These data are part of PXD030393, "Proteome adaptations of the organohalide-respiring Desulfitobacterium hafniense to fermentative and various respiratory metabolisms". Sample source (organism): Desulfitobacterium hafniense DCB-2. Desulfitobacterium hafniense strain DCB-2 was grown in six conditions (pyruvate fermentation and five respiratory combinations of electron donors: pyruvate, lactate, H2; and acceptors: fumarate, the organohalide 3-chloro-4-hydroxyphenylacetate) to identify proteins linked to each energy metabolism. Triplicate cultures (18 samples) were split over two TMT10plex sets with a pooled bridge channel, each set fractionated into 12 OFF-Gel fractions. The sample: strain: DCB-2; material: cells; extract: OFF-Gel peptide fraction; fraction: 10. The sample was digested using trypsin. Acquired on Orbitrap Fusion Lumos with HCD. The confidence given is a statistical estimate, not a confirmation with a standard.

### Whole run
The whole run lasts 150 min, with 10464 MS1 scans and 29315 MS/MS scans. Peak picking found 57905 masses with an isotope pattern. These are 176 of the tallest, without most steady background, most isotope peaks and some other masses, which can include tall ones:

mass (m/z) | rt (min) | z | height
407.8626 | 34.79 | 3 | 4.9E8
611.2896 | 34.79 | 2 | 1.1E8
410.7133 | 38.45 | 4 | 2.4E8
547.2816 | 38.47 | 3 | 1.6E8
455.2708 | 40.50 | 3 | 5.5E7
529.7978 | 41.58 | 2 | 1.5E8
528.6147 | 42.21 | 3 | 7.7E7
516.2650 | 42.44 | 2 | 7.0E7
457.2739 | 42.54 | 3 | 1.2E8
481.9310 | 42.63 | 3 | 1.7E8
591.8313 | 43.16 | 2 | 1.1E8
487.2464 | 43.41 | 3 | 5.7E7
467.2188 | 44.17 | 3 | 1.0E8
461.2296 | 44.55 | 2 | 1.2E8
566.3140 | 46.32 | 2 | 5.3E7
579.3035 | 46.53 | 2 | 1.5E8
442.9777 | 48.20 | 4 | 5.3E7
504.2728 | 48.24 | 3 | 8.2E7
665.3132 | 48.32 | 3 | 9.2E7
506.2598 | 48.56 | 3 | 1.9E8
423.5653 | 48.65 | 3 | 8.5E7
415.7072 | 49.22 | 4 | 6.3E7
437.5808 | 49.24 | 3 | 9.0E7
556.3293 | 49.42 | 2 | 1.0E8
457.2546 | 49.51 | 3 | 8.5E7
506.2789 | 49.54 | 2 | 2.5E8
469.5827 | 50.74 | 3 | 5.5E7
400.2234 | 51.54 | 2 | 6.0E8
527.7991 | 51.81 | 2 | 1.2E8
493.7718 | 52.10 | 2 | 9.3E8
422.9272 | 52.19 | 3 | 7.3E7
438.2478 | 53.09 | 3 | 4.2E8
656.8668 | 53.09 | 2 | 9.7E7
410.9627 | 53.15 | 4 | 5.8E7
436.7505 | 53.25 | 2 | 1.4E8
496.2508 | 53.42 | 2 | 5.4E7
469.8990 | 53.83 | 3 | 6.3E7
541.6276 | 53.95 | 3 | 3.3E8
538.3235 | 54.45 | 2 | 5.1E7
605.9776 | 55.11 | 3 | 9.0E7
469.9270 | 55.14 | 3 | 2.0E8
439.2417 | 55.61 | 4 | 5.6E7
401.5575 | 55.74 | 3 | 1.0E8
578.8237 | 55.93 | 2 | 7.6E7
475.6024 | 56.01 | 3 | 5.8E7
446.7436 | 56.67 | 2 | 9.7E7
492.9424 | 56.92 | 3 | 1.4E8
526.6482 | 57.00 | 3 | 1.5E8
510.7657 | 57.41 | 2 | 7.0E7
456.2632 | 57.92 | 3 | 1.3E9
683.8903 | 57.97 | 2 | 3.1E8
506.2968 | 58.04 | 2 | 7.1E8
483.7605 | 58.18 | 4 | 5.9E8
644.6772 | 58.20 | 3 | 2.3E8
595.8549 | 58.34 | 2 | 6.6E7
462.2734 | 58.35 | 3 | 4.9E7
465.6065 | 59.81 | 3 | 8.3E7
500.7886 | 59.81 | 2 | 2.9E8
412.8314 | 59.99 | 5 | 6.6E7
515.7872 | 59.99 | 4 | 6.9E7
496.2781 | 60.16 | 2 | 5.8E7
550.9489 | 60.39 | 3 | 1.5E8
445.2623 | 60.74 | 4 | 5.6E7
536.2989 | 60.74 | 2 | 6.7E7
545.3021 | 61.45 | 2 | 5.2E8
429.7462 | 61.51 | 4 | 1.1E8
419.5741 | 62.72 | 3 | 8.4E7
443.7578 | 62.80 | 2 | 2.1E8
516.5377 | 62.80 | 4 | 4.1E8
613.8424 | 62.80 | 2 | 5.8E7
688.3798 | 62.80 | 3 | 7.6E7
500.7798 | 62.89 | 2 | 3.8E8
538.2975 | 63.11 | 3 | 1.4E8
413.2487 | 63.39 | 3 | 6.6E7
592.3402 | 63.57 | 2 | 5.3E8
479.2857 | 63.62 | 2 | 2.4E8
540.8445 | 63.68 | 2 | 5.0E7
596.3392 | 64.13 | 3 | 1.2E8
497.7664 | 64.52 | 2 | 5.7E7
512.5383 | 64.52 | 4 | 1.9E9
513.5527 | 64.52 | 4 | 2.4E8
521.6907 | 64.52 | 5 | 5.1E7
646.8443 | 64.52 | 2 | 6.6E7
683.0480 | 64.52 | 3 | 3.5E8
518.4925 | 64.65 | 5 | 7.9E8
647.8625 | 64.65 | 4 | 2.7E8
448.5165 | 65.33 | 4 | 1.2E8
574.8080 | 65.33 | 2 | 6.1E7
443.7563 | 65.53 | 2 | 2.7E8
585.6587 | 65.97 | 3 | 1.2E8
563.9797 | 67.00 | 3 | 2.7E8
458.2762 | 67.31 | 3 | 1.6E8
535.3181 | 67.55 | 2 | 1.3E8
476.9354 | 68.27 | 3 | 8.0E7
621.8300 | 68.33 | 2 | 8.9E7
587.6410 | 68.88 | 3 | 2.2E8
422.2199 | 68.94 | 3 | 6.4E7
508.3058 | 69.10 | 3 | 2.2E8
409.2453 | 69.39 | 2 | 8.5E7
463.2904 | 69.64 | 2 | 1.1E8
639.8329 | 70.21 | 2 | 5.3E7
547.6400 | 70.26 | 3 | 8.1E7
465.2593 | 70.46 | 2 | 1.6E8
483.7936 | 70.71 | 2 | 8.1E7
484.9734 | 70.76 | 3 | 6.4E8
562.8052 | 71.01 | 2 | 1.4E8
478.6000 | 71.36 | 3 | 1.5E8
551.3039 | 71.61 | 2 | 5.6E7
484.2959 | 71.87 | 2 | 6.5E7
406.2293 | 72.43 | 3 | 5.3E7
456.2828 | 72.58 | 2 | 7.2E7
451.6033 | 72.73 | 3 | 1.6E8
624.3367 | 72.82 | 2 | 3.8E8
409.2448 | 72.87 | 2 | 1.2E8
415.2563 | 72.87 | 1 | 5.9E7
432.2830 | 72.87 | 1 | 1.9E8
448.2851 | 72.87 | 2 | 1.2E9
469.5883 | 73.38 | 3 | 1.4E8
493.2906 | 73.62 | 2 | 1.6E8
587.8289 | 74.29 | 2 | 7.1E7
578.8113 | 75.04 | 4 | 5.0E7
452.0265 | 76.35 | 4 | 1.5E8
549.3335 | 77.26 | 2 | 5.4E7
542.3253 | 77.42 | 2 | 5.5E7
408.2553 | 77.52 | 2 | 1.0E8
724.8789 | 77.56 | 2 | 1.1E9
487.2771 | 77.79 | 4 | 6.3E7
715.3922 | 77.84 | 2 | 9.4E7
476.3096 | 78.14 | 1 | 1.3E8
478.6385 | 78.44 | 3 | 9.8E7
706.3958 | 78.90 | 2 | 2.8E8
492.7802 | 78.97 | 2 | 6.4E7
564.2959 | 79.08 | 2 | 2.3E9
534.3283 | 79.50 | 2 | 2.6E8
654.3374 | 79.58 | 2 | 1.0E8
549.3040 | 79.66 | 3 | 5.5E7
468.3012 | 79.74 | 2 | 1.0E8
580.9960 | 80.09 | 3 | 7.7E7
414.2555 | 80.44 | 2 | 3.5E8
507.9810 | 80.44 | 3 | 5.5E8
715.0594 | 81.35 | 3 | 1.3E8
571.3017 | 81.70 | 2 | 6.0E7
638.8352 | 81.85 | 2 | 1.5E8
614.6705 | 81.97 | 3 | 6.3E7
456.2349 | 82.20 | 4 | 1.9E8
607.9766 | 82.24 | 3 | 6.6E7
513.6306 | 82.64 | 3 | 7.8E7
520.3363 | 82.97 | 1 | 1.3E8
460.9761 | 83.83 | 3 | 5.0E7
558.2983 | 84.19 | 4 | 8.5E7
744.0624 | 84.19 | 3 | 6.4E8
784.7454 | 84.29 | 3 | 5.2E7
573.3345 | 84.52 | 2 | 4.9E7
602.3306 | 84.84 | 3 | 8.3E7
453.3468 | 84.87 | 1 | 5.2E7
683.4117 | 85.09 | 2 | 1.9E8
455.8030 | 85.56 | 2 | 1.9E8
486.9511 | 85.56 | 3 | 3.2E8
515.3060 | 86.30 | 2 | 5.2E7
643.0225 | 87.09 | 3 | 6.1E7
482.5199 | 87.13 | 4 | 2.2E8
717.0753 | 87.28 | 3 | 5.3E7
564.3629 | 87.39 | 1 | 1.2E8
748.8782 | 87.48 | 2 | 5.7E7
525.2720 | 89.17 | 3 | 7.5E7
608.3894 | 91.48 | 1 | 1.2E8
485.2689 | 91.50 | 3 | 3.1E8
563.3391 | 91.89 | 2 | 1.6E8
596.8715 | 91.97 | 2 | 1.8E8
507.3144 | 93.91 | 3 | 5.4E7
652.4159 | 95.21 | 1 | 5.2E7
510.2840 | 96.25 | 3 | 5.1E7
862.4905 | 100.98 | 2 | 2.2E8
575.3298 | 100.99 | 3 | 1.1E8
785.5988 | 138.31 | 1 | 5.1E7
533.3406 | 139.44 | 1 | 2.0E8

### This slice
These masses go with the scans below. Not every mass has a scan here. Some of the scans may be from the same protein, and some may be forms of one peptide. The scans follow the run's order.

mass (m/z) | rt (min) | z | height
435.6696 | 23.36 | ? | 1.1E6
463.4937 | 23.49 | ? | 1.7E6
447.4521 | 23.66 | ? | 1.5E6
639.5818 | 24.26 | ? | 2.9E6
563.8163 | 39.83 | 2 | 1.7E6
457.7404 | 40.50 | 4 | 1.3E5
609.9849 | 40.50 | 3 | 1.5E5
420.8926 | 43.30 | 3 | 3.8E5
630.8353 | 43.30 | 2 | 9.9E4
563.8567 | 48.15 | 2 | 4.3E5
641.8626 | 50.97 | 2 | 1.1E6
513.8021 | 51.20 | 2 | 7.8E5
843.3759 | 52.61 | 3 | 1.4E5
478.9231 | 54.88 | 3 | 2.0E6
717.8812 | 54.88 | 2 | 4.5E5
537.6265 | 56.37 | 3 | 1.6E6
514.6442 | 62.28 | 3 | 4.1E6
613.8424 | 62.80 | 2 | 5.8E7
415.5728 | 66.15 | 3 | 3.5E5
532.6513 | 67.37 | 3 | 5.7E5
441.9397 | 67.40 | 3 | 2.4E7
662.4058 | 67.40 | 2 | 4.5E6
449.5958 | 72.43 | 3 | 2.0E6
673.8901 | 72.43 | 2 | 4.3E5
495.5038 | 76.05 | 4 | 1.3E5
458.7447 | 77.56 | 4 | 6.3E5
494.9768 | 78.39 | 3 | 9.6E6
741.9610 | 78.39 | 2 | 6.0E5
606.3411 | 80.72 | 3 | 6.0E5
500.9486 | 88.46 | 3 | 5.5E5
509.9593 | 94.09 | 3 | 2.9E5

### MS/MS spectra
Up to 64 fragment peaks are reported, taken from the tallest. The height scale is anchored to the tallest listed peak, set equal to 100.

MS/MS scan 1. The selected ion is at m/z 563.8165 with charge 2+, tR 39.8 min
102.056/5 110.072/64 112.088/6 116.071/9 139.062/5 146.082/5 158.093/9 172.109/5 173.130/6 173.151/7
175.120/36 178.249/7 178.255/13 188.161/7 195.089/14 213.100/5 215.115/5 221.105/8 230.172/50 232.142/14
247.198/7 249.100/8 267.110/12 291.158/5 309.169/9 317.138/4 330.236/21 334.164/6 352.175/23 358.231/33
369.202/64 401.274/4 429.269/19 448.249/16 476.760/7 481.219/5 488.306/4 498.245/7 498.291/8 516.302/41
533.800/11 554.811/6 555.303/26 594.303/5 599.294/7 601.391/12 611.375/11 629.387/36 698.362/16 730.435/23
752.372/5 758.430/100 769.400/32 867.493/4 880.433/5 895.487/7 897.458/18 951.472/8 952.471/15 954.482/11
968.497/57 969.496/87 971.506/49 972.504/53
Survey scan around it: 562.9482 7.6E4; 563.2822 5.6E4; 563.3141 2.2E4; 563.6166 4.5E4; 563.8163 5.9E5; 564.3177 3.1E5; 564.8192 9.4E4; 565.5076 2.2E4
Interpreted peaks: 175.120: y1; 232.142: y2; 369.202: y3; 498.245: y4; 698.362: y6; 769.400: y7; 358.231: b1; 429.269: b2; 516.302: b3; 629.387: b4; 758.430: b5; 895.487: b6; 448.249: b6++; 476.760: b7++; 158.093: y1-NH3; 215.115: y2-NH3; 352.175: y3-NH3; 481.219: y4-NH3; 594.303: y5-NH3; 752.372: y7-NH3; 498.291: b3-H2O; 611.375: b4-H2O; 330.236: a1; 401.274: a2; 488.306: a3; 601.391: a4; 730.435: a5; 867.493: a6; 554.811: precursor-H2O++; 555.303: precursor-NH3++; 195.089: int(HG); 249.100: int(EH-H2O); 267.110: int(EH); 102.056: imm. E; 110.072: imm. H; 112.088: imm. R-NH3; 230.172: cleaved tag
Match: [TMT6plex]-QASLEHGR, probability 0.99

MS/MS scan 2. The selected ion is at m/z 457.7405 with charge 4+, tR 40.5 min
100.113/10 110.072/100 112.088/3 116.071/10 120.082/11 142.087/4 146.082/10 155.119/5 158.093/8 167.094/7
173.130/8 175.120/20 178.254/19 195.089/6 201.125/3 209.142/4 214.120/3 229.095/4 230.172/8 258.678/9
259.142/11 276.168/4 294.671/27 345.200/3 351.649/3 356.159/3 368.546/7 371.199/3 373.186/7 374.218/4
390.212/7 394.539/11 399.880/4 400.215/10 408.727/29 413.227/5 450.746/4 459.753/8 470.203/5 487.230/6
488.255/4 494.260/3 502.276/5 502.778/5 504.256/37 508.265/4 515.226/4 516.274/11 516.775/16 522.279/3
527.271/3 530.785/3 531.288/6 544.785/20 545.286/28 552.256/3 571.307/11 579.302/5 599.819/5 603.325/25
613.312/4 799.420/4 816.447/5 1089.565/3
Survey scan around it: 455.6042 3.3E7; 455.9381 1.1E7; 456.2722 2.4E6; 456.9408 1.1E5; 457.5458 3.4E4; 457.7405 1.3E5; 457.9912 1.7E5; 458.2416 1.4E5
Interpreted peaks: 175.120: y1; 276.168: y2; 390.212: y3; 504.256: y4; 603.325: y5; 294.671: b3++; 816.447: b5; 408.727: b5++; 516.274: b7++; 544.785: b8++; 613.312: b9++; 158.093: y1-NH3; 259.142: y2-NH3; 373.186: y3-NH3; 487.230: y4-NH3; 571.307: b3-NH3; 799.420: b5-NH3; 400.215: b5-NH3++; 167.094: int(GH-CO); 195.089: int(GH); 214.120: int(VN); 229.095: int(NN); 110.072: imm. H; 112.088: imm. R-NH3; 230.172: cleaved tag
Match: [TMT6plex]-RSDIDTNGHVNNTR, probability 0.99

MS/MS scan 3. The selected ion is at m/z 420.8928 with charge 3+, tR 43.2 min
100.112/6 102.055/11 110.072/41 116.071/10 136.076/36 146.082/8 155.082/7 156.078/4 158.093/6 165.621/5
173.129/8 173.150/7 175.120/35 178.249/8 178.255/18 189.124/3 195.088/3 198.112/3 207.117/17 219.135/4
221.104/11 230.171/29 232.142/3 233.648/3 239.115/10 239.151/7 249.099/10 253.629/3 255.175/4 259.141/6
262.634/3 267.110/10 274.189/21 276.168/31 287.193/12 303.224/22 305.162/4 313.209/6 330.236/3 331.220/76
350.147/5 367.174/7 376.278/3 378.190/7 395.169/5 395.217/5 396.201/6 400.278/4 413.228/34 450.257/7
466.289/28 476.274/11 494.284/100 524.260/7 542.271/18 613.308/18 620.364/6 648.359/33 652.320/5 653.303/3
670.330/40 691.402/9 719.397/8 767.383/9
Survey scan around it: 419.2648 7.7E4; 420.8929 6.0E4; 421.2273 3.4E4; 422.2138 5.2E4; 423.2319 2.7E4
Interpreted peaks: 175.120: y1; 276.168: y2; 413.228: y3; 207.117: y3++; 542.271: y4; 613.308: y5; 670.330: y6; 767.383: y7; 331.220: b1; 494.284: b2; 648.359: b4; 719.397: b5; 158.093: y1-NH3; 259.141: y2-NH3; 395.217: y3-H2O; 396.201: y3-NH3; 198.112: y3-H2O++; 524.260: y4-H2O; 262.634: y4-H2O++; 652.320: y6-H2O; 653.303: y6-NH3; 476.274: b2-H2O; 303.224: a1; 466.289: a2; 620.364: a4; 691.402: a5; 155.082: int(PG); 221.104: int(HT-H2O); 239.115: int(HT); 249.099: int(EH-H2O); 267.110: int(EH); 395.169: int(GAEH); 102.055: imm. E; 110.072: imm. H; 136.076: imm. Y; 230.171: cleaved tag
Match: [TMT6plex]-TYPGAEHTR, probability 0.99

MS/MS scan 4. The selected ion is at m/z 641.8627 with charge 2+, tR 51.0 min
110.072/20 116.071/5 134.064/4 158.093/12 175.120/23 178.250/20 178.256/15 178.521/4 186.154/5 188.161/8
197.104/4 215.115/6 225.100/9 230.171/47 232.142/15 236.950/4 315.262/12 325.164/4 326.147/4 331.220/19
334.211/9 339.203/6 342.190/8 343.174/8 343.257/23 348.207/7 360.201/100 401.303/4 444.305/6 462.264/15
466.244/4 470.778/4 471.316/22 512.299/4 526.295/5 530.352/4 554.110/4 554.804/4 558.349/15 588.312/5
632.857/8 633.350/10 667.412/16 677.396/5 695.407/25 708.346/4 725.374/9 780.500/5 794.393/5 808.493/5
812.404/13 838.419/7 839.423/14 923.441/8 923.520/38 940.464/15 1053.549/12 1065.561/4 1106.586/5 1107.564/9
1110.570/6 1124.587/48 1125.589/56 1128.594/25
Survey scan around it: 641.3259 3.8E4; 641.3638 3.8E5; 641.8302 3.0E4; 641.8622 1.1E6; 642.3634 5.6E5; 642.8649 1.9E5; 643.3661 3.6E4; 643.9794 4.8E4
Interpreted peaks: 175.120: y1; 232.142: y2; 360.201: y3; 588.312: y5; 725.374: y6; 812.404: y7; 940.464: y8; 343.257: b1; 471.316: b2; 558.349: b3; 695.407: b4; 348.207: b4++; 808.493: b5; 923.520: b6; 462.264: b6++; 526.295: b7++; 554.804: b8++; 158.093: y1-NH3; 215.115: y2-NH3; 342.190: y3-H2O; 343.174: y3-NH3; 708.346: y6-NH3; 794.393: y7-H2O; 923.441: y8-NH3; 677.396: b4-H2O; 339.203: b4-H2O++; 315.262: a1; 530.352: a3; 667.412: a4; 780.500: a5; 632.857: precursor-H2O++; 633.350: precursor-NH3++; 197.104: int(SH-CO); 225.100: int(SH); 466.244: int(QSHI); 110.072: imm. H; 230.171: cleaved tag
Match: [TMT6plex]-LQSHIDQGR, probability 0.99

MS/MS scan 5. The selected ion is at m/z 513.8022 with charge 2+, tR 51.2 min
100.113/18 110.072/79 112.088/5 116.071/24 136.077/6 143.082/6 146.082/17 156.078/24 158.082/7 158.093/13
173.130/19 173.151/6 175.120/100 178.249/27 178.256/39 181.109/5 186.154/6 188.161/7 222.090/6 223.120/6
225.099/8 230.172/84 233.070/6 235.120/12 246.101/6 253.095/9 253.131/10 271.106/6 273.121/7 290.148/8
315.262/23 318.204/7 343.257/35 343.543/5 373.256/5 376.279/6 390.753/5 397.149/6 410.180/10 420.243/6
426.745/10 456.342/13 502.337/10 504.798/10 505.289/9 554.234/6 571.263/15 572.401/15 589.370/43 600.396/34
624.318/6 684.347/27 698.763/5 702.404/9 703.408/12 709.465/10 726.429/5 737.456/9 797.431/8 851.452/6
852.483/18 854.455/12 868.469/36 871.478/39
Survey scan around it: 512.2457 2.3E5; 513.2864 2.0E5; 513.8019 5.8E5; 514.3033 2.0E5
Interpreted peaks: 175.120: y1; 290.148: y2; 571.263: y5; 684.347: y6; 343.257: b1; 456.342: b2; 600.396: b4; 737.456: b5; 852.483: b6; 426.745: b6++; 158.093: y1-NH3; 273.121: y2-NH3; 410.180: y3-NH3; 554.234: y5-NH3; 315.262: a1; 572.401: a4; 709.465: a5; 504.798: precursor-H2O++; 505.289: precursor-NH3++; 225.099: int(SH); 253.095: int(HD); 397.149: int(GSHD); 110.072: imm. H; 112.088: imm. R-NH3; 230.172: cleaved tag
Match: [TMT6plex]-LIGSHDR, probability 0.95

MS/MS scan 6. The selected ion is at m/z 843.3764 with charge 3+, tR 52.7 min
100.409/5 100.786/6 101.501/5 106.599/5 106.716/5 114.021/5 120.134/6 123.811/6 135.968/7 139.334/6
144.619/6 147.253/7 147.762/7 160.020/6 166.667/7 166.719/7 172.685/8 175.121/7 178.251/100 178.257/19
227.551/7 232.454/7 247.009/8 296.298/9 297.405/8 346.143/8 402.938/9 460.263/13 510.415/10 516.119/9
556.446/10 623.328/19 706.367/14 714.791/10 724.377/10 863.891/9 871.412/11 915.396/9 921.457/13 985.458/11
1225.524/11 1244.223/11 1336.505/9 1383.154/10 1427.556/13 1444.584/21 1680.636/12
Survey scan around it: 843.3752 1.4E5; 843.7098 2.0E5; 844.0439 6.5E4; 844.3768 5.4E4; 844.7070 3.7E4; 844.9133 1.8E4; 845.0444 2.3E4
Interpreted peaks: 175.121: y1; 915.396: y8; 1444.584: y13; 460.263: b2; 623.328: b3; 724.377: b4; 871.412: b5; 985.458: b6; 1427.556: y13-NH3; 706.367: b4-H2O; 921.457: b6-CH4SO
Match: [TMT6plex]-ETYTM[Oxidation]NVPASC[Carbamidomethyl]NANNC[Carbamidomethyl]HSGR, probability 0.90

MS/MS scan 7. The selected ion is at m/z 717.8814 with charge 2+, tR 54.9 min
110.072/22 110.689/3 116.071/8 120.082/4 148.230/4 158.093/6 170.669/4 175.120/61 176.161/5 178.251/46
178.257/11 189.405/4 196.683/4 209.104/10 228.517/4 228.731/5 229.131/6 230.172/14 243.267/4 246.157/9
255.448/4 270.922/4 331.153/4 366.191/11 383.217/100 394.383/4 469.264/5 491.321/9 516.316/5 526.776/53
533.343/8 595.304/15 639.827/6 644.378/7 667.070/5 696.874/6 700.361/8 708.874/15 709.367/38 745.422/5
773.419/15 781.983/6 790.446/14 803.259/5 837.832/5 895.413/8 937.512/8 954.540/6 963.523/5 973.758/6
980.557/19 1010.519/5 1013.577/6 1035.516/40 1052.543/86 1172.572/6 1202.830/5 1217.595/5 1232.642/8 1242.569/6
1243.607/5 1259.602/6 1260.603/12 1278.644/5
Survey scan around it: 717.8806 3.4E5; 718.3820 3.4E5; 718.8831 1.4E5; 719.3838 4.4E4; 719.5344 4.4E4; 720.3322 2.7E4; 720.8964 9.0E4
Interpreted peaks: 175.120: y1; 246.157: y2; 383.217: y3; 533.343: b2; 790.446: b4; 937.512: b5; 469.264: b5++; 1052.543: b6; 526.776: b6++; 595.304: b7++; 158.093: y1-NH3; 229.131: y2-NH3; 366.191: y3-NH3; 516.316: b2-NH3; 644.378: b3-NH3; 773.419: b4-NH3; 1035.516: b6-NH3; 1172.572: b7-NH3; 1243.607: b8-NH3; 708.874: precursor-H2O++; 709.367: precursor-NH3++; 209.104: int(HA); 110.072: imm. H; 120.082: imm. F; 230.172: cleaved tag
Match: [TMT6plex]-FRQEFDHAR, probability 0.99

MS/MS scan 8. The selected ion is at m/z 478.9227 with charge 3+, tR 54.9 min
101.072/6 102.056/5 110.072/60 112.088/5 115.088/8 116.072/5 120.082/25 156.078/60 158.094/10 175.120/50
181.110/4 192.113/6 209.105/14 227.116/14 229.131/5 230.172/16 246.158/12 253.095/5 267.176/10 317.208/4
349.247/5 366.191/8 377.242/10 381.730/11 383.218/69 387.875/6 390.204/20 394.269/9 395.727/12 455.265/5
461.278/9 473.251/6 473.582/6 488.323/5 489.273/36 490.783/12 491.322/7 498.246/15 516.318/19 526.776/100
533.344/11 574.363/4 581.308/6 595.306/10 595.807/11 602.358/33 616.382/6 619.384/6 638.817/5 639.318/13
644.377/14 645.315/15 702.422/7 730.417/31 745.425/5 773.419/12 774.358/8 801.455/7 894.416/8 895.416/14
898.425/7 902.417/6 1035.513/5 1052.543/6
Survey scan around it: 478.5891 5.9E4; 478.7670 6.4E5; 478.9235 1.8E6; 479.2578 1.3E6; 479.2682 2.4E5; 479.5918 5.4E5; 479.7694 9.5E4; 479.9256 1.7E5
The same neutral mass as scan 7, in a different charge state and at about the same time. Recurring here: scan 7's b2, b6, b6++, b7++, y1, y2 and y3.
Interpreted peaks: 175.120: y1; 246.158: y2; 383.218: y3; 192.113: y3++; 498.246: y4; 645.315: y5; 774.358: y6; 902.417: y7; 377.242: b1; 533.344: b2; 267.176: b2++; 395.727: b4++; 1052.543: b6; 526.776: b6++; 595.306: b7++; 158.094: y1-NH3; 229.131: y2-NH3; 366.191: y3-NH3; 516.318: b2-NH3; 644.377: b3-NH3; 773.419: b4-NH3; 1035.513: b6-NH3; 349.247: a1; 473.251: precursor-NH3+++; 181.110: int(HA-CO); 209.105: int(HA); 253.095: int(DH); 101.072: imm. Q; 102.056: imm. E; 110.072: imm. H; 112.088: imm. R-NH3; 120.082: imm. F; 230.172: cleaved tag; 473.582: precursor-NH3+++ isotope; 595.807: b7++ isotope
Match: [TMT6plex]-FRQEFDHAR, probability 0.99

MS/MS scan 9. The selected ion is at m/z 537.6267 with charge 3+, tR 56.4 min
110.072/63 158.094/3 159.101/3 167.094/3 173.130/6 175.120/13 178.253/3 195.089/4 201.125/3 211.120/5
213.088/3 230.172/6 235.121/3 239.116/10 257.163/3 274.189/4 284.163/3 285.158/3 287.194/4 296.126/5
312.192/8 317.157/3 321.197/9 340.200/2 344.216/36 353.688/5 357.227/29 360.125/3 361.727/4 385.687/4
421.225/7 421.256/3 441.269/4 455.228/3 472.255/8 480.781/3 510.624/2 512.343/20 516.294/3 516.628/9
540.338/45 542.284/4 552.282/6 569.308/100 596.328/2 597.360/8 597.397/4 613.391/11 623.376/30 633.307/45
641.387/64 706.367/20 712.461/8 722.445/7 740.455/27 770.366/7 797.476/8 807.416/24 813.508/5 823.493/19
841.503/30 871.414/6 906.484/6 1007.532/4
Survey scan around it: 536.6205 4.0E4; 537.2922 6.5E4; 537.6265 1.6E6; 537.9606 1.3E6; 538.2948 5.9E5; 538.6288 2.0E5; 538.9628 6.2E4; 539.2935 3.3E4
Interpreted peaks: 175.120: y1; 274.189: y2; 421.225: y3; 633.307: y5; 317.157: y5++; 770.366: y6; 385.687: y6++; 871.414: y7; 287.194: b1; 344.216: b2; 441.269: b3; 540.338: b4; 641.387: b5; 740.455: b6; 841.503: b7; 158.094: y1-NH3; 257.163: y2-NH3; 357.227: y3-CH4SO; 472.255: y4-CH4SO; 569.308: y5-CH4SO; 285.158: y5-CH4SO++; 706.367: y6-CH4SO; 353.688: y6-CH4SO++; 807.416: y7-CH4SO; 906.484: y8-CH4SO; 1007.532: y9-CH4SO; 623.376: b5-H2O; 722.445: b6-H2O; 823.493: b7-H2O; 480.781: b8-H2O++; 512.343: a4; 613.391: a5; 712.461: a6; 813.508: a7; 516.294: precursor-CH4SO+++; 173.130: int(VT-CO); 201.125: int(VT); 211.120: int(TH-CO); 213.088: int(PD); 235.121: int(HP); 239.116: int(TH); 360.125: int(PDM[Oxidation]); 110.072: imm. H; 230.172: cleaved tag
Match: [TMT6plex]-GGPVTVTHPDM[Oxidation]VR, probability 0.99

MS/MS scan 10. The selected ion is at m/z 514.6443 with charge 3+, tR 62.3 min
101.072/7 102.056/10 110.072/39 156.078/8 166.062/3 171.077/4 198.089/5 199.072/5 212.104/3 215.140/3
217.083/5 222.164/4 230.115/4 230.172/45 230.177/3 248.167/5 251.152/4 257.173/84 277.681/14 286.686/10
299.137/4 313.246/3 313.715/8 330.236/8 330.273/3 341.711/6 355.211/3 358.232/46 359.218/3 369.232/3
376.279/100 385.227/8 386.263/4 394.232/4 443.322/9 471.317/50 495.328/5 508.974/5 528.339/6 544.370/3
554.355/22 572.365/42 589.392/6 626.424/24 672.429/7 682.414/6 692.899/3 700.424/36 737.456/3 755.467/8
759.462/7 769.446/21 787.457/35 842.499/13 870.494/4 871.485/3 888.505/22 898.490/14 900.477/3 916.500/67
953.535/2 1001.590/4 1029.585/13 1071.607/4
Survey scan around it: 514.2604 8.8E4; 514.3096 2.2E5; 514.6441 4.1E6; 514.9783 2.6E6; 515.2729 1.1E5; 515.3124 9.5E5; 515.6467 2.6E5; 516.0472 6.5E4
Interpreted peaks: 376.279: y1; 257.173: y2++; 626.424: y3; 313.715: y3++; 755.467: y4; 842.499: y5; 1071.607: y7; 358.232: b1; 471.317: b2; 572.365: b3; 700.424: b4; 787.457: b5; 916.500: b6; 1029.585: b7; 495.328: y2-H2O; 737.456: y4-H2O; 369.232: y4-H2O++; 953.535: y6-NH3; 554.355: b3-H2O; 682.414: b4-H2O; 769.446: b5-H2O; 898.490: b6-H2O; 330.236: a1; 443.322: a2; 544.370: a3; 672.429: a4; 759.462: a5; 888.505: a6; 1001.590: a7; 199.072: int(SE-H2O); 212.104: int(TQ-H2O); 215.140: int(IT); 217.083: int(SE); 230.115: int(TQ); 251.152: int(IH); 101.072: imm. Q; 102.056: imm. E; 110.072: imm. H; 230.172: cleaved tag
Match: [TMT6plex]-QITQSEIHK[TMT6plex], probability 0.99

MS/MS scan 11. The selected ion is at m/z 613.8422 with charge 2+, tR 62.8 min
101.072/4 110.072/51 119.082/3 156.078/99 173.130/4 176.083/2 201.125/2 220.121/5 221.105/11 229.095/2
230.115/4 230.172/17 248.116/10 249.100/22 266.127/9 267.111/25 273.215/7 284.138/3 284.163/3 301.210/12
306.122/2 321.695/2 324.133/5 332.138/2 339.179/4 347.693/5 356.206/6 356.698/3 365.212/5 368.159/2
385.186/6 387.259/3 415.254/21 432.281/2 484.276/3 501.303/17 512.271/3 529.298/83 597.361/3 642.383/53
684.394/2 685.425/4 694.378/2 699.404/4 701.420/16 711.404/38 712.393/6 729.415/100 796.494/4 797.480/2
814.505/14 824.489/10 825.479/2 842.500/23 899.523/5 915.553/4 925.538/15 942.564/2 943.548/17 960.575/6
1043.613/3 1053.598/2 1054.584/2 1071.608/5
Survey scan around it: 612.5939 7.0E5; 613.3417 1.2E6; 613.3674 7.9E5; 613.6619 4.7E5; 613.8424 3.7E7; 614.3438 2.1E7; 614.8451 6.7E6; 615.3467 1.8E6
Interpreted peaks: 156.078: y1; 284.138: y2; 385.186: y3; 301.210: b1; 415.254: b2; 529.298: b3; 642.383: b4; 729.415: b5; 842.500: b6; 943.548: b7; 1071.608: b8; 266.127: y2-H2O; 267.111: y2-NH3; 368.159: y3-NH3; 512.271: b3-NH3; 711.404: b5-H2O; 712.393: b5-NH3; 824.489: b6-H2O; 825.479: b6-NH3; 925.538: b7-H2O; 1053.598: b8-H2O; 1054.584: b8-NH3; 273.215: a1; 387.259: a2; 501.303: a3; 701.420: a5; 814.505: a6; 915.553: a7; 1043.613: a8; 173.130: int(LS-CO); 201.125: int(LS); 229.095: int(NN); 230.115: int(TQ); 101.072: imm. Q; 110.072: imm. H; 230.172: cleaved tag
Match: [TMT6plex]-ANNLSITQH, probability 0.99

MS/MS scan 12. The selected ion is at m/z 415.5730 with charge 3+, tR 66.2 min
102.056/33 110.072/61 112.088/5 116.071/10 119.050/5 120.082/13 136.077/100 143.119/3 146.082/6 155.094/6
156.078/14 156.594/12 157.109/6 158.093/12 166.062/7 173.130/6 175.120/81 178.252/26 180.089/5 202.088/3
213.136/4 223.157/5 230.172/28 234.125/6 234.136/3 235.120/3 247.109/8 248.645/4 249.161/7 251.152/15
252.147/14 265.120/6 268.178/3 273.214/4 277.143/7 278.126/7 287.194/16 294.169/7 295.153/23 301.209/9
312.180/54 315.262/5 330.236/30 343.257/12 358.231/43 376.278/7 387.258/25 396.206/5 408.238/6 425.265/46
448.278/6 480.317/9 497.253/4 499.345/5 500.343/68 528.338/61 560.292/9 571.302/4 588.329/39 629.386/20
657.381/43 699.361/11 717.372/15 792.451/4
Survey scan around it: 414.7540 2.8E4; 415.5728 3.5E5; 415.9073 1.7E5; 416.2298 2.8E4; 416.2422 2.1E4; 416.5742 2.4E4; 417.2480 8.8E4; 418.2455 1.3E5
Interpreted peaks: 175.120: y1; 312.180: y2; 156.594: y2++; 425.265: y3; 213.136: y3++; 588.329: y4; 717.372: y5; 287.194: b1; 358.231: b2; 528.338: b4; 657.381: b5; 157.109: y1-H2O; 158.093: y1-NH3; 294.169: y2-H2O; 295.153: y2-NH3; 408.238: y3-NH3; 571.302: y4-NH3; 330.236: a2; 387.258: a3; 500.343: a4; 629.386: a5; 223.157: int(LH-CO); 251.152: int(LH); 110.072: imm. H; 112.088: imm. R-NH3; 136.077: imm. Y; 230.172: cleaved tag
Match: [TMT6plex]-GAGLQ[Deamidated]YLHR, probability 0.99

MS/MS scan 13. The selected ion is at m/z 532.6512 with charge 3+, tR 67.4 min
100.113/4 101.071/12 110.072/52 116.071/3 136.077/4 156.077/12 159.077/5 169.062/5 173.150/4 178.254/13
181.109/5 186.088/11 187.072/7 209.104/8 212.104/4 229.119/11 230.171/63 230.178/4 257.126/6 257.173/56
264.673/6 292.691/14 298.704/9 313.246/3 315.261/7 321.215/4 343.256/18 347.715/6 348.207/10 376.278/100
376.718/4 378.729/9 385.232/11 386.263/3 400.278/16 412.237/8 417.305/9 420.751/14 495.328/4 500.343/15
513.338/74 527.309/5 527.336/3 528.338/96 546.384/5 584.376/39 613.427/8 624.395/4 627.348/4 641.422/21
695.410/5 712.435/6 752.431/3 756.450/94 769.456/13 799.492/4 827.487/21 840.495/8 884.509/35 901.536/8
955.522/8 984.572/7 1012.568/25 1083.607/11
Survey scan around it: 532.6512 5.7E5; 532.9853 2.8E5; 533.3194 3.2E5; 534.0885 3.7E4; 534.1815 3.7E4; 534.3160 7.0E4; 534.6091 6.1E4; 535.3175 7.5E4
Interpreted peaks: 376.278: y1; 513.338: y2; 257.173: y2++; 584.376: y3; 292.691: y3++; 712.435: y4; 769.456: y5; 385.232: y5++; 840.495: y6; 420.751: y6++; 955.522: y7; 627.348: y10++; 343.256: b1; 400.278: b2; 528.338: b3; 641.422: b4; 756.450: b5; 827.487: b6; 884.509: b7; 1012.568: b8; 1083.607: b9; 495.328: y2-H2O; 695.410: y4-NH3; 348.207: y4-NH3++; 752.431: y5-NH3; 376.718: y5-NH3++; 412.237: y6-NH3++; 624.395: b4-NH3; 315.261: a1; 500.343: a3; 613.427: a4; 799.492: a6; 984.572: a8; 159.077: int(DA-CO); 181.109: int(AH-CO); 186.088: int(GQ); 187.072: int(DA); 209.104: int(AH); 229.119: int(ID); 257.126: int(AGQ); 101.071: imm. Q; 110.072: imm. H; 230.171: cleaved tag
Match: [TMT6plex]-LGQIDAGQAHK[TMT6plex], probability 0.99

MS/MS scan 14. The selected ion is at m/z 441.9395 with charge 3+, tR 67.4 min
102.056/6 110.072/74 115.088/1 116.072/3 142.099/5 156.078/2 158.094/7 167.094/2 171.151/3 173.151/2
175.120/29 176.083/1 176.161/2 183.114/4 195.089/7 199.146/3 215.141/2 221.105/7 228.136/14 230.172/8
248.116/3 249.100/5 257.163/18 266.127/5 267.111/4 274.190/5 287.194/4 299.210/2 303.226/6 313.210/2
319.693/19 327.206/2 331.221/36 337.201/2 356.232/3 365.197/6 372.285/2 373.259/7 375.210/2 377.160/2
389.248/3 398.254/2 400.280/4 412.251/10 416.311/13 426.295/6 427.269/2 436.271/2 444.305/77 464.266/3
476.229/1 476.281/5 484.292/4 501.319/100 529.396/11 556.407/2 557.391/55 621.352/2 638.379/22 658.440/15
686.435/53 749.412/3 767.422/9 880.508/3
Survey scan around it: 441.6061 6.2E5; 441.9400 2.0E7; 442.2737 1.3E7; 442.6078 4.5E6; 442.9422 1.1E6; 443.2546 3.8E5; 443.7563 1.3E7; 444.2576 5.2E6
Interpreted peaks: 175.120: y1; 274.190: y2; 373.259: y3; 501.319: y5; 638.379: y6; 319.693: y6++; 767.422: y7; 331.221: b1; 444.305: b2; 557.391: b3; 686.435: b4; 412.251: b5++; 476.281: b7++; 158.094: y1-NH3; 257.163: y2-NH3; 356.232: y3-NH3; 427.269: y4-NH3; 484.292: y5-NH3; 621.352: y6-NH3; 749.412: y7-H2O; 375.210: y7-H2O++; 426.295: b2-H2O; 303.226: a1; 416.311: a2; 529.396: a3; 658.440: a4; 167.094: int(HG-CO); 171.151: int(VV-CO); 195.089: int(HG); 199.146: int(VV); 228.136: int(GAV); 249.100: int(EH-H2O); 266.127: int(HGA); 267.111: int(EH); 327.206: int(GAVV); 365.197: int(HGAV); 102.056: imm. E; 110.072: imm. H; 230.172: cleaved tag
Match: [TMT6plex]-TLLEHGAVVR, probability 0.99

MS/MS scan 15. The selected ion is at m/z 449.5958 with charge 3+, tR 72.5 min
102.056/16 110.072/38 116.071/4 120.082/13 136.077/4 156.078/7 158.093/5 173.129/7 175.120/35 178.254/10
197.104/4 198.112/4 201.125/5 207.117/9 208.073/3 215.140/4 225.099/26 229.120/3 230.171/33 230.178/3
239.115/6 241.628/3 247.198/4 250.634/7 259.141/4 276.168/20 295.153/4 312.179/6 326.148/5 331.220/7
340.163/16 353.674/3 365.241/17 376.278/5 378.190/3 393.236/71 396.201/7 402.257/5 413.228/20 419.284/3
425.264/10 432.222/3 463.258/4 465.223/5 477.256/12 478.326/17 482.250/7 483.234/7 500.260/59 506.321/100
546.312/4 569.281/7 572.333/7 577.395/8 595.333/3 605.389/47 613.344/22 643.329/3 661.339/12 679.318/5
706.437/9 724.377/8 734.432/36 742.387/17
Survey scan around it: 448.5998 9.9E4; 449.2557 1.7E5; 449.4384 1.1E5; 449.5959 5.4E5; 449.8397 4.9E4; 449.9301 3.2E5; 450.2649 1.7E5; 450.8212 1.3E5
Interpreted peaks: 175.120: y1; 276.168: y2; 413.228: y3; 207.117: y3++; 500.260: y4; 250.634: y4++; 613.344: y5; 742.387: y6; 393.236: b1; 506.321: b2; 605.389: b3; 734.432: b4; 158.093: y1-NH3; 259.141: y2-NH3; 396.201: y3-NH3; 198.112: y3-H2O++; 482.250: y4-H2O; 483.234: y4-NH3; 241.628: y4-H2O++; 595.333: y5-H2O; 724.377: y6-H2O; 365.241: a1; 478.326: a2; 577.395: a3; 706.437: a4; 173.129: int(IS-CO); 197.104: int(SH-CO); 201.125: int(IS); 225.099: int(SH); 229.120: int(VE); 239.115: int(HT); 326.148: int(SHT); 102.056: imm. E; 110.072: imm. H; 136.077: imm. Y; 230.171: cleaved tag
Match: [TMT6plex]-YLVEISHTR, probability 0.99

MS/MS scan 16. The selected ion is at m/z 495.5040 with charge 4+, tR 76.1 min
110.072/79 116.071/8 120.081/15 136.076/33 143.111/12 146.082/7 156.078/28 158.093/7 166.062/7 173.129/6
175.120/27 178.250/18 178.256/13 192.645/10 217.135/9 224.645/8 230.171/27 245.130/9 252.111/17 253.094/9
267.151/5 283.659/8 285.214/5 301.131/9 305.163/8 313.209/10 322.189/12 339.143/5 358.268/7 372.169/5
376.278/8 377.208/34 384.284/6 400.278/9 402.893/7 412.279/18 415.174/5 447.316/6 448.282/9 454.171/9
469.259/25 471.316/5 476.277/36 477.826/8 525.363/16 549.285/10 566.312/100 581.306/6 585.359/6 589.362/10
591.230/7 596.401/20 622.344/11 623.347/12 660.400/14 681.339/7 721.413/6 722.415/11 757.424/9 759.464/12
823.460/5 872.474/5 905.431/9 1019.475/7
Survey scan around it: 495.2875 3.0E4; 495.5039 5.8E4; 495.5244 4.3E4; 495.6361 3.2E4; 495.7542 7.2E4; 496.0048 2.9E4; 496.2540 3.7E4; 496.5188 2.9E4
Interpreted peaks: 175.120: y1; 322.189: y2; 469.259: y3; 566.312: y4; 283.659: y4++; 681.339: y5; 905.431: y7; 1019.475: y8; 377.208: b1; 476.277: b2; 589.362: b3; 660.400: b4; 823.460: b5; 581.306: b8++; 158.093: y1-NH3; 305.163: y2-NH3; 549.285: y4-NH3; 412.279: b2-CH4SO; 525.363: b3-CH4SO; 596.401: b4-CH4SO; 759.464: b5-CH4SO; 448.282: a2; 217.135: int(PF-CO); 245.130: int(PF); 252.111: int(HN); 253.094: int(HD); 301.131: int(YH); 339.143: int(HNS); 372.169: int(AYH); 415.174: int(YHN); 454.171: int(NSHD); 110.072: imm. H; 120.081: imm. F; 136.076: imm. Y; 230.171: cleaved tag
Match: [TMT6plex]-M[Oxidation]VLAYHNSHDPFFR, probability 0.99

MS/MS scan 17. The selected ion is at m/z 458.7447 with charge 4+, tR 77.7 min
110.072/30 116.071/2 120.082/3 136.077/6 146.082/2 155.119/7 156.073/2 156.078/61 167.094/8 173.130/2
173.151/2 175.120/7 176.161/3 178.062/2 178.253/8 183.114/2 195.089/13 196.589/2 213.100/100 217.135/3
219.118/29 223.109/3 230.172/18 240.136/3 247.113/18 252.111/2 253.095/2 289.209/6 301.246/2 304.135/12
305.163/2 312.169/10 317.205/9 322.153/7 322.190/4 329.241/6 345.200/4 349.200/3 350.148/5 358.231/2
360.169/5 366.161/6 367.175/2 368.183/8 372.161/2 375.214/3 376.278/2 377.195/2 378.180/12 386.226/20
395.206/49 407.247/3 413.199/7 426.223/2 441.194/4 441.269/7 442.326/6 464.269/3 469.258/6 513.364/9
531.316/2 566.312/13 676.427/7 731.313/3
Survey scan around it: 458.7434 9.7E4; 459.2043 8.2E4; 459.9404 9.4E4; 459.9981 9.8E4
Against scan 16, the neutral mass is about 147.04 Da lighter. Recurring here: scan 16's y1, y2, y3 and y4. Moved by the same mass: scan 16's b2 to 329.241 (b1 here), b3 to 442.326 (b2 here), b4 to 513.364 (b3 here), b5 to 676.427 (b4 here).
Interpreted peaks: 175.120: y1; 322.190: y2; 469.258: y3; 566.312: y4; 329.241: b1; 442.326: b2; 513.364: b3; 676.427: b4; 407.247: b5++; 464.269: b6++; 305.163: y2-NH3; 301.246: a1; 110.072: imm. H; 120.082: imm. F; 136.077: imm. Y; 230.172: cleaved tag
Match: [TMT6plex]-VLAYHNSHDPFFR, probability 0.99

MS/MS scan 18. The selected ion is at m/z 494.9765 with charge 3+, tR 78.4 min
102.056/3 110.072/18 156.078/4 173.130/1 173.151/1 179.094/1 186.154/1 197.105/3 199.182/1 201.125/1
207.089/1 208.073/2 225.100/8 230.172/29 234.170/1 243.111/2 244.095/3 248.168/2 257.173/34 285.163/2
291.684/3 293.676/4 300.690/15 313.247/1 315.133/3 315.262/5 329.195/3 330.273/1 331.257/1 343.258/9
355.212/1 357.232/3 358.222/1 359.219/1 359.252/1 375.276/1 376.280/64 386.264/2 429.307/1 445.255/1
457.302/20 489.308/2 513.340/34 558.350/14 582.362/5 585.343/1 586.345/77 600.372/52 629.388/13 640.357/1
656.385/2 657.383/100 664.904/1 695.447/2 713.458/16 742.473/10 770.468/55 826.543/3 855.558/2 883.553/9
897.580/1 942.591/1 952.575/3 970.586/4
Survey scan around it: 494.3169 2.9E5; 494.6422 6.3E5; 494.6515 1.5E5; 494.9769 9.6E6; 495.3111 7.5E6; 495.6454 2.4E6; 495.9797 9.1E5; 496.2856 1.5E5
Interpreted peaks: 376.280: y1; 513.340: y2; 257.173: y2++; 600.372: y3; 300.690: y3++; 713.458: y4; 357.232: y4++; 826.543: y5; 897.580: y6; 343.258: b1; 457.302: b2; 586.345: b3; 657.383: b4; 770.468: b5; 883.553: b6; 970.586: b7; 359.252: y1-NH3; 582.362: y3-H2O; 291.684: y3-H2O++; 695.447: y4-H2O; 640.357: b4-NH3; 952.575: b7-H2O; 315.262: a1; 429.307: a2; 558.350: a3; 629.388: a4; 742.473: a5; 855.558: a6; 942.591: a7; 173.130: int(LS-CO); 197.105: int(SH-CO); 201.125: int(LS); 207.089: int(SH-H2O); 225.100: int(SH); 244.095: int(NE); 315.133: int(NEA); 102.056: imm. E; 110.072: imm. H; 230.172: cleaved tag
Match: [TMT6plex]-INEALLSHK[TMT6plex], probability 0.99

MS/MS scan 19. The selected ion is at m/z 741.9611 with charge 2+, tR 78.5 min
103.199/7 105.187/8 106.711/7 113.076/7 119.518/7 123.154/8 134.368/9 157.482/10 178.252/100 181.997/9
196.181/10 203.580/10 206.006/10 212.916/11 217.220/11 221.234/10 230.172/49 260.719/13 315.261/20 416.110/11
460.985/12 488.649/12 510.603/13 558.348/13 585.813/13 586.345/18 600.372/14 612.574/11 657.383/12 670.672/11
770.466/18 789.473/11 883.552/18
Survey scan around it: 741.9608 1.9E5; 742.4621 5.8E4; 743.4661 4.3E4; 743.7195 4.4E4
The same neutral mass as scan 18, in a different charge state and at about the same time. Recurring here: scan 18's b3, b4, b5, b6 and y3.
Interpreted peaks: 600.372: y3; 586.345: b3; 657.383: b4; 770.466: b5; 883.552: b6; 315.261: a1; 558.348: a3; 230.172: cleaved tag
Match: [TMT6plex]-INEALLSHK[TMT6plex], probability 0.95

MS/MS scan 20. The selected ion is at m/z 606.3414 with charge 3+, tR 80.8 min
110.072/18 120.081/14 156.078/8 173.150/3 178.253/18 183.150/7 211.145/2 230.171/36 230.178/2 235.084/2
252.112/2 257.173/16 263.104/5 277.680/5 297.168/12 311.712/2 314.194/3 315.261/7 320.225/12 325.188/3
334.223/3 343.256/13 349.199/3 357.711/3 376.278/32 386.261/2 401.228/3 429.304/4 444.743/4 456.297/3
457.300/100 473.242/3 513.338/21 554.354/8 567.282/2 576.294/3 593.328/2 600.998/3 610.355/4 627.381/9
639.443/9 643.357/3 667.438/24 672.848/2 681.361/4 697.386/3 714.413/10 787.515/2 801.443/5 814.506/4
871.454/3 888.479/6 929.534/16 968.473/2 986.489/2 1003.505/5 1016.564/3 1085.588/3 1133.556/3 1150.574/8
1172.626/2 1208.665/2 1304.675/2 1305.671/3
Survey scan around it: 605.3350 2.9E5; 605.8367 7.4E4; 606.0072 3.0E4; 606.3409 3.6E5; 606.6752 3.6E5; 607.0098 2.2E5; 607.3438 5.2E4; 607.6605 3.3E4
Interpreted peaks: 376.278: y1; 513.338: y2; 257.173: y2++; 627.381: y3; 314.194: y3++; 714.413: y4; 357.711: y4++; 801.443: y5; 401.228: y5++; 888.479: y6; 444.743: y6++; 1003.505: y7; 1150.574: y8; 343.256: b1; 457.300: b2; 554.354: b3; 667.438: b4; 814.506: b5; 929.534: b6; 1016.564: b7; 1304.675: b10; 610.355: y3-NH3; 697.386: y4-NH3; 349.199: y4-NH3++; 871.454: y6-NH3; 1133.556: y8-NH3; 567.282: y8-NH3++; 1085.588: b8-H2O; 1172.626: b9-H2O; 315.261: a1; 429.304: a2; 639.443: a4; 183.150: int(PI-CO); 211.145: int(PI); 252.112: int(NH); 263.104: int(FD); 325.188: int(NPI); 473.242: int(PIFD); 110.072: imm. H; 120.081: imm. F; 230.171: cleaved tag; 1305.671: b10 isotope
Match: [TMT6plex]-LNPIFDSSSNHK[TMT6plex], probability 0.99

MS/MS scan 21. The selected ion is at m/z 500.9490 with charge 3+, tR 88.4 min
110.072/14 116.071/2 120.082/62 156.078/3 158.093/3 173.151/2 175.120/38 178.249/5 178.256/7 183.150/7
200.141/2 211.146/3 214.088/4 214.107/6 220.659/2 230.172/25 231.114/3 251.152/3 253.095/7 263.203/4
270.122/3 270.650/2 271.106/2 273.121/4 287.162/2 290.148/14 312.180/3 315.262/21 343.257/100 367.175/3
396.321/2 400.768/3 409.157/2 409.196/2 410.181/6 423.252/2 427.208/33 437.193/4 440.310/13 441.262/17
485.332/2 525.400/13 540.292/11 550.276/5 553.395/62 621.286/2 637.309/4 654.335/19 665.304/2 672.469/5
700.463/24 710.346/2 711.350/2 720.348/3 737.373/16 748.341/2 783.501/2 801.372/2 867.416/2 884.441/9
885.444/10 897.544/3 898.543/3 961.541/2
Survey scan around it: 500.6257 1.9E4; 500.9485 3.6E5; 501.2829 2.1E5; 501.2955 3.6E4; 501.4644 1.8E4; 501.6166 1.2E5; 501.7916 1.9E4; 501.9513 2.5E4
Interpreted peaks: 175.120: y1; 290.148: y2; 427.208: y3; 214.107: y3++; 540.292: y4; 270.650: y4++; 654.335: y5; 801.372: y6; 343.257: b1; 440.310: b2; 553.395: b3; 700.463: b4; 961.541: b6; 158.093: y1-NH3; 273.121: y2-NH3; 409.196: y3-H2O; 410.181: y3-NH3; 637.309: y5-NH3; 737.373: y6-CH4SO; 884.441: y7-CH4SO; 783.501: b5-CH4SO; 897.544: b6-CH4SO; 315.262: a1; 525.400: a3; 672.469: a4; 183.150: int(PI-CO); 211.146: int(PI); 251.152: int(IH); 253.095: int(HD); 409.157: int(FM[Oxidation]N); 110.072: imm. H; 120.082: imm. F; 230.172: cleaved tag; 885.444: y7-CH4SO isotope; 898.543: b6-CH4SO isotope
Match: [TMT6plex]-IPIFM[Oxidation]NIHDR, probability 0.99

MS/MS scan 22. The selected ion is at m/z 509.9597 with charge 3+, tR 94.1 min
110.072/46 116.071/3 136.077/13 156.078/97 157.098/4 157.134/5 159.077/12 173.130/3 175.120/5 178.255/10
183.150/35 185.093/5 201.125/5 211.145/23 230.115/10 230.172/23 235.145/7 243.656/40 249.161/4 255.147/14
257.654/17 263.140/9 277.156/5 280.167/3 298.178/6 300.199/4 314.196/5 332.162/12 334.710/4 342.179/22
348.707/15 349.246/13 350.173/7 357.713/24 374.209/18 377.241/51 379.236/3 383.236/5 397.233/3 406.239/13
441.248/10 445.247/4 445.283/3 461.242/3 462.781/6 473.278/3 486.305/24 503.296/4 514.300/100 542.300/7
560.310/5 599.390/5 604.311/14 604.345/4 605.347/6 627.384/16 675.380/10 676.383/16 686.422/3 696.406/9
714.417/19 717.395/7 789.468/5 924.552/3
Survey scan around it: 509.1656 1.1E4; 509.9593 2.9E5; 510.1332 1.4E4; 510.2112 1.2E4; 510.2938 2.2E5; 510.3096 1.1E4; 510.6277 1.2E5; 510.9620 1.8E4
Interpreted peaks: 156.078: y1; 255.147: y2; 342.179: y3; 441.248: y4; 604.311: y5; 717.395: y6; 377.241: b1; 514.300: b2; 257.654: b2++; 627.384: b3; 314.196: b3++; 714.417: b4; 357.713: b4++; 406.239: b5++; 924.552: b6; 462.781: b6++; 696.406: b4-H2O; 348.707: b4-H2O++; 397.233: b5-H2O++; 349.246: a1; 486.305: a2; 599.390: a3; 686.422: a4; 157.098: int(SP-CO); 173.130: int(LS-CO); 183.150: int(PL-CO); 185.093: int(SP); 201.125: int(LS); 211.145: int(PL); 235.145: int(YV-CO); 249.161: int(LY-CO); 263.140: int(YV); 277.156: int(LY); 280.167: int(LSP-H2O); 298.178: int(LSP); 332.162: int(YVS-H2O); 350.173: int(YVS); 374.209: int(PLY); 461.242: int(SPLY); 473.278: int(PLYV); 560.310: int(PLYVS); 110.072: imm. H; 136.077: imm. Y; 230.172: cleaved tag
Match: [TMT6plex]-FHLSPLYVSVH, probability 0.99

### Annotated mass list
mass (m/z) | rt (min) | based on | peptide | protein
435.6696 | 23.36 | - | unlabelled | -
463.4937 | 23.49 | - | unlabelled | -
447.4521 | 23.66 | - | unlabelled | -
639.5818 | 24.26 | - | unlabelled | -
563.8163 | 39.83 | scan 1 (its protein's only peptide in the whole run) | [TMT6plex]-QASLEHGR | Glycosyl transferase family 2 (B8FTU6) (rests on one peptide)
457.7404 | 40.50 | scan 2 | [TMT6plex]-RSDIDTNGHVNNTR | Acyl-ACP thioesterase (B8G1D8)
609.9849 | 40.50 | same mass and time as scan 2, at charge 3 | [TMT6plex]-RSDIDTNGHVNNTR | Acyl-ACP thioesterase (B8G1D8)
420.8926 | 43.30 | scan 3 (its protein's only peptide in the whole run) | [TMT6plex]-TYPGAEHTR | Metal dependent phosphohydrolase (B8FVP2) (rests on one peptide)
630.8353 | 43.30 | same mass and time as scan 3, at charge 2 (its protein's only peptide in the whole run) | [TMT6plex]-TYPGAEHTR | Metal dependent phosphohydrolase (B8FVP2) (rests on one peptide)
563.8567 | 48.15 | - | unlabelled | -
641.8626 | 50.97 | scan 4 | [TMT6plex]-LQSHIDQGR | YicC family protein (B8FSC4)
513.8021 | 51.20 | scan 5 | [TMT6plex]-LIGSHDR | 4-alpha-glucanotransferase (B8G1G2)
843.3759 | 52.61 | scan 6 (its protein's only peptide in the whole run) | [TMT6plex]-ETYTM[Oxidation]NVPASC[Carbamidomethyl]NANNC[Carbamidomethyl]HSGR | Fumarate reductase/succinate dehydrogenase flavoprotein domain protein (B8FSM6) (rests on one peptide)
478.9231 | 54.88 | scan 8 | [TMT6plex]-FRQEFDHAR | PDZ domain-containing protein (B8G2Q0)
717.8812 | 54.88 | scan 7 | [TMT6plex]-FRQEFDHAR | PDZ domain-containing protein (B8G2Q0)
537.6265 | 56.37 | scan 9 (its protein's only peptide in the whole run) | [TMT6plex]-GGPVTVTHPDM[Oxidation]VR | Polysaccharide biosynthesis protein CapD (B8FWK8) (rests on one peptide)
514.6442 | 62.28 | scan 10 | [TMT6plex]-QITQSEIHK[TMT6plex] | Transcriptional regulator, LysR family (B8FQH9)
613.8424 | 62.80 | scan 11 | [TMT6plex]-ANNLSITQH | YicC family protein (B8FSC4)
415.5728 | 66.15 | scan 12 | [TMT6plex]-GAGLQ[Deamidated]YLHR | Acyl-ACP thioesterase (B8G1D8)
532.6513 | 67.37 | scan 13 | [TMT6plex]-LGQIDAGQAHK[TMT6plex] | 4-alpha-glucanotransferase (B8G1G2)
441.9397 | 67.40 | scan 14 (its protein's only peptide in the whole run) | [TMT6plex]-TLLEHGAVVR | precorrin-2 dehydrogenase (B8G2M4) (rests on one peptide)
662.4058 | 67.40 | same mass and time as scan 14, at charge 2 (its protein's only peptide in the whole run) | [TMT6plex]-TLLEHGAVVR | precorrin-2 dehydrogenase (B8G2M4) (rests on one peptide)
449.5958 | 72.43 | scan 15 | [TMT6plex]-YLVEISHTR | Transcriptional regulator, LysR family (B8FQH9)
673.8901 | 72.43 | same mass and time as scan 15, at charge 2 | [TMT6plex]-YLVEISHTR | Transcriptional regulator, LysR family (B8FQH9)
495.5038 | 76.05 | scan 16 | [TMT6plex]-M[Oxidation]VLAYHNSHDPFFR | 4-alpha-glucanotransferase (B8G1G2)
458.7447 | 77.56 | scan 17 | [TMT6plex]-VLAYHNSHDPFFR | 4-alpha-glucanotransferase (B8G1G2)
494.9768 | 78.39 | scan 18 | [TMT6plex]-INEALLSHK[TMT6plex] | gcvPA
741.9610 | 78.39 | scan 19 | [TMT6plex]-INEALLSHK[TMT6plex] | gcvPA
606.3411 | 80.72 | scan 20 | [TMT6plex]-LNPIFDSSSNHK[TMT6plex] | 4-alpha-glucanotransferase (B8G1G2)
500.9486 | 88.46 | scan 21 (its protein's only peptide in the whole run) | [TMT6plex]-IPIFM[Oxidation]NIHDR | Sigma54 specific transcriptional regulator, Fis family (B8FUV2) (rests on one peptide)
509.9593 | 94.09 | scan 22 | [TMT6plex]-FHLSPLYVSVH | PDZ domain-containing protein (B8G2Q0)

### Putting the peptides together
- Scans 2 and 12: 2 peptides of Acyl-ACP thioesterase (Dhaf_3168, B8G1D8). These scans cover residues 161-174 and 219-227 of its 247 residues.
- Scans 4 and 11: 2 peptides of YicC family protein (Dhaf_3896, B8FSC4). These scans cover residues 223-231 and 262-270 of its 289 residues.
- Scans 5, 13, 16, 17 and 20: 5 peptides of 4-alpha-glucanotransferase (Dhaf_3195, B8G1G2). These scans cover residues 1-14, 240-251, 448-458 and 478-484 of its 1193 residues.
- Scans 7, 8 and 22: 2 peptides of PDZ domain-containing protein (Dhaf_3382, B8G2Q0). These scans cover residues 142-152 and 302-310 of its 442 residues.
- Scans 10 and 15: 2 peptides of Transcriptional regulator, LysR family (Dhaf_1826, B8FQH9). These scans cover residues 8-16 and 192-200 of its 327 residues.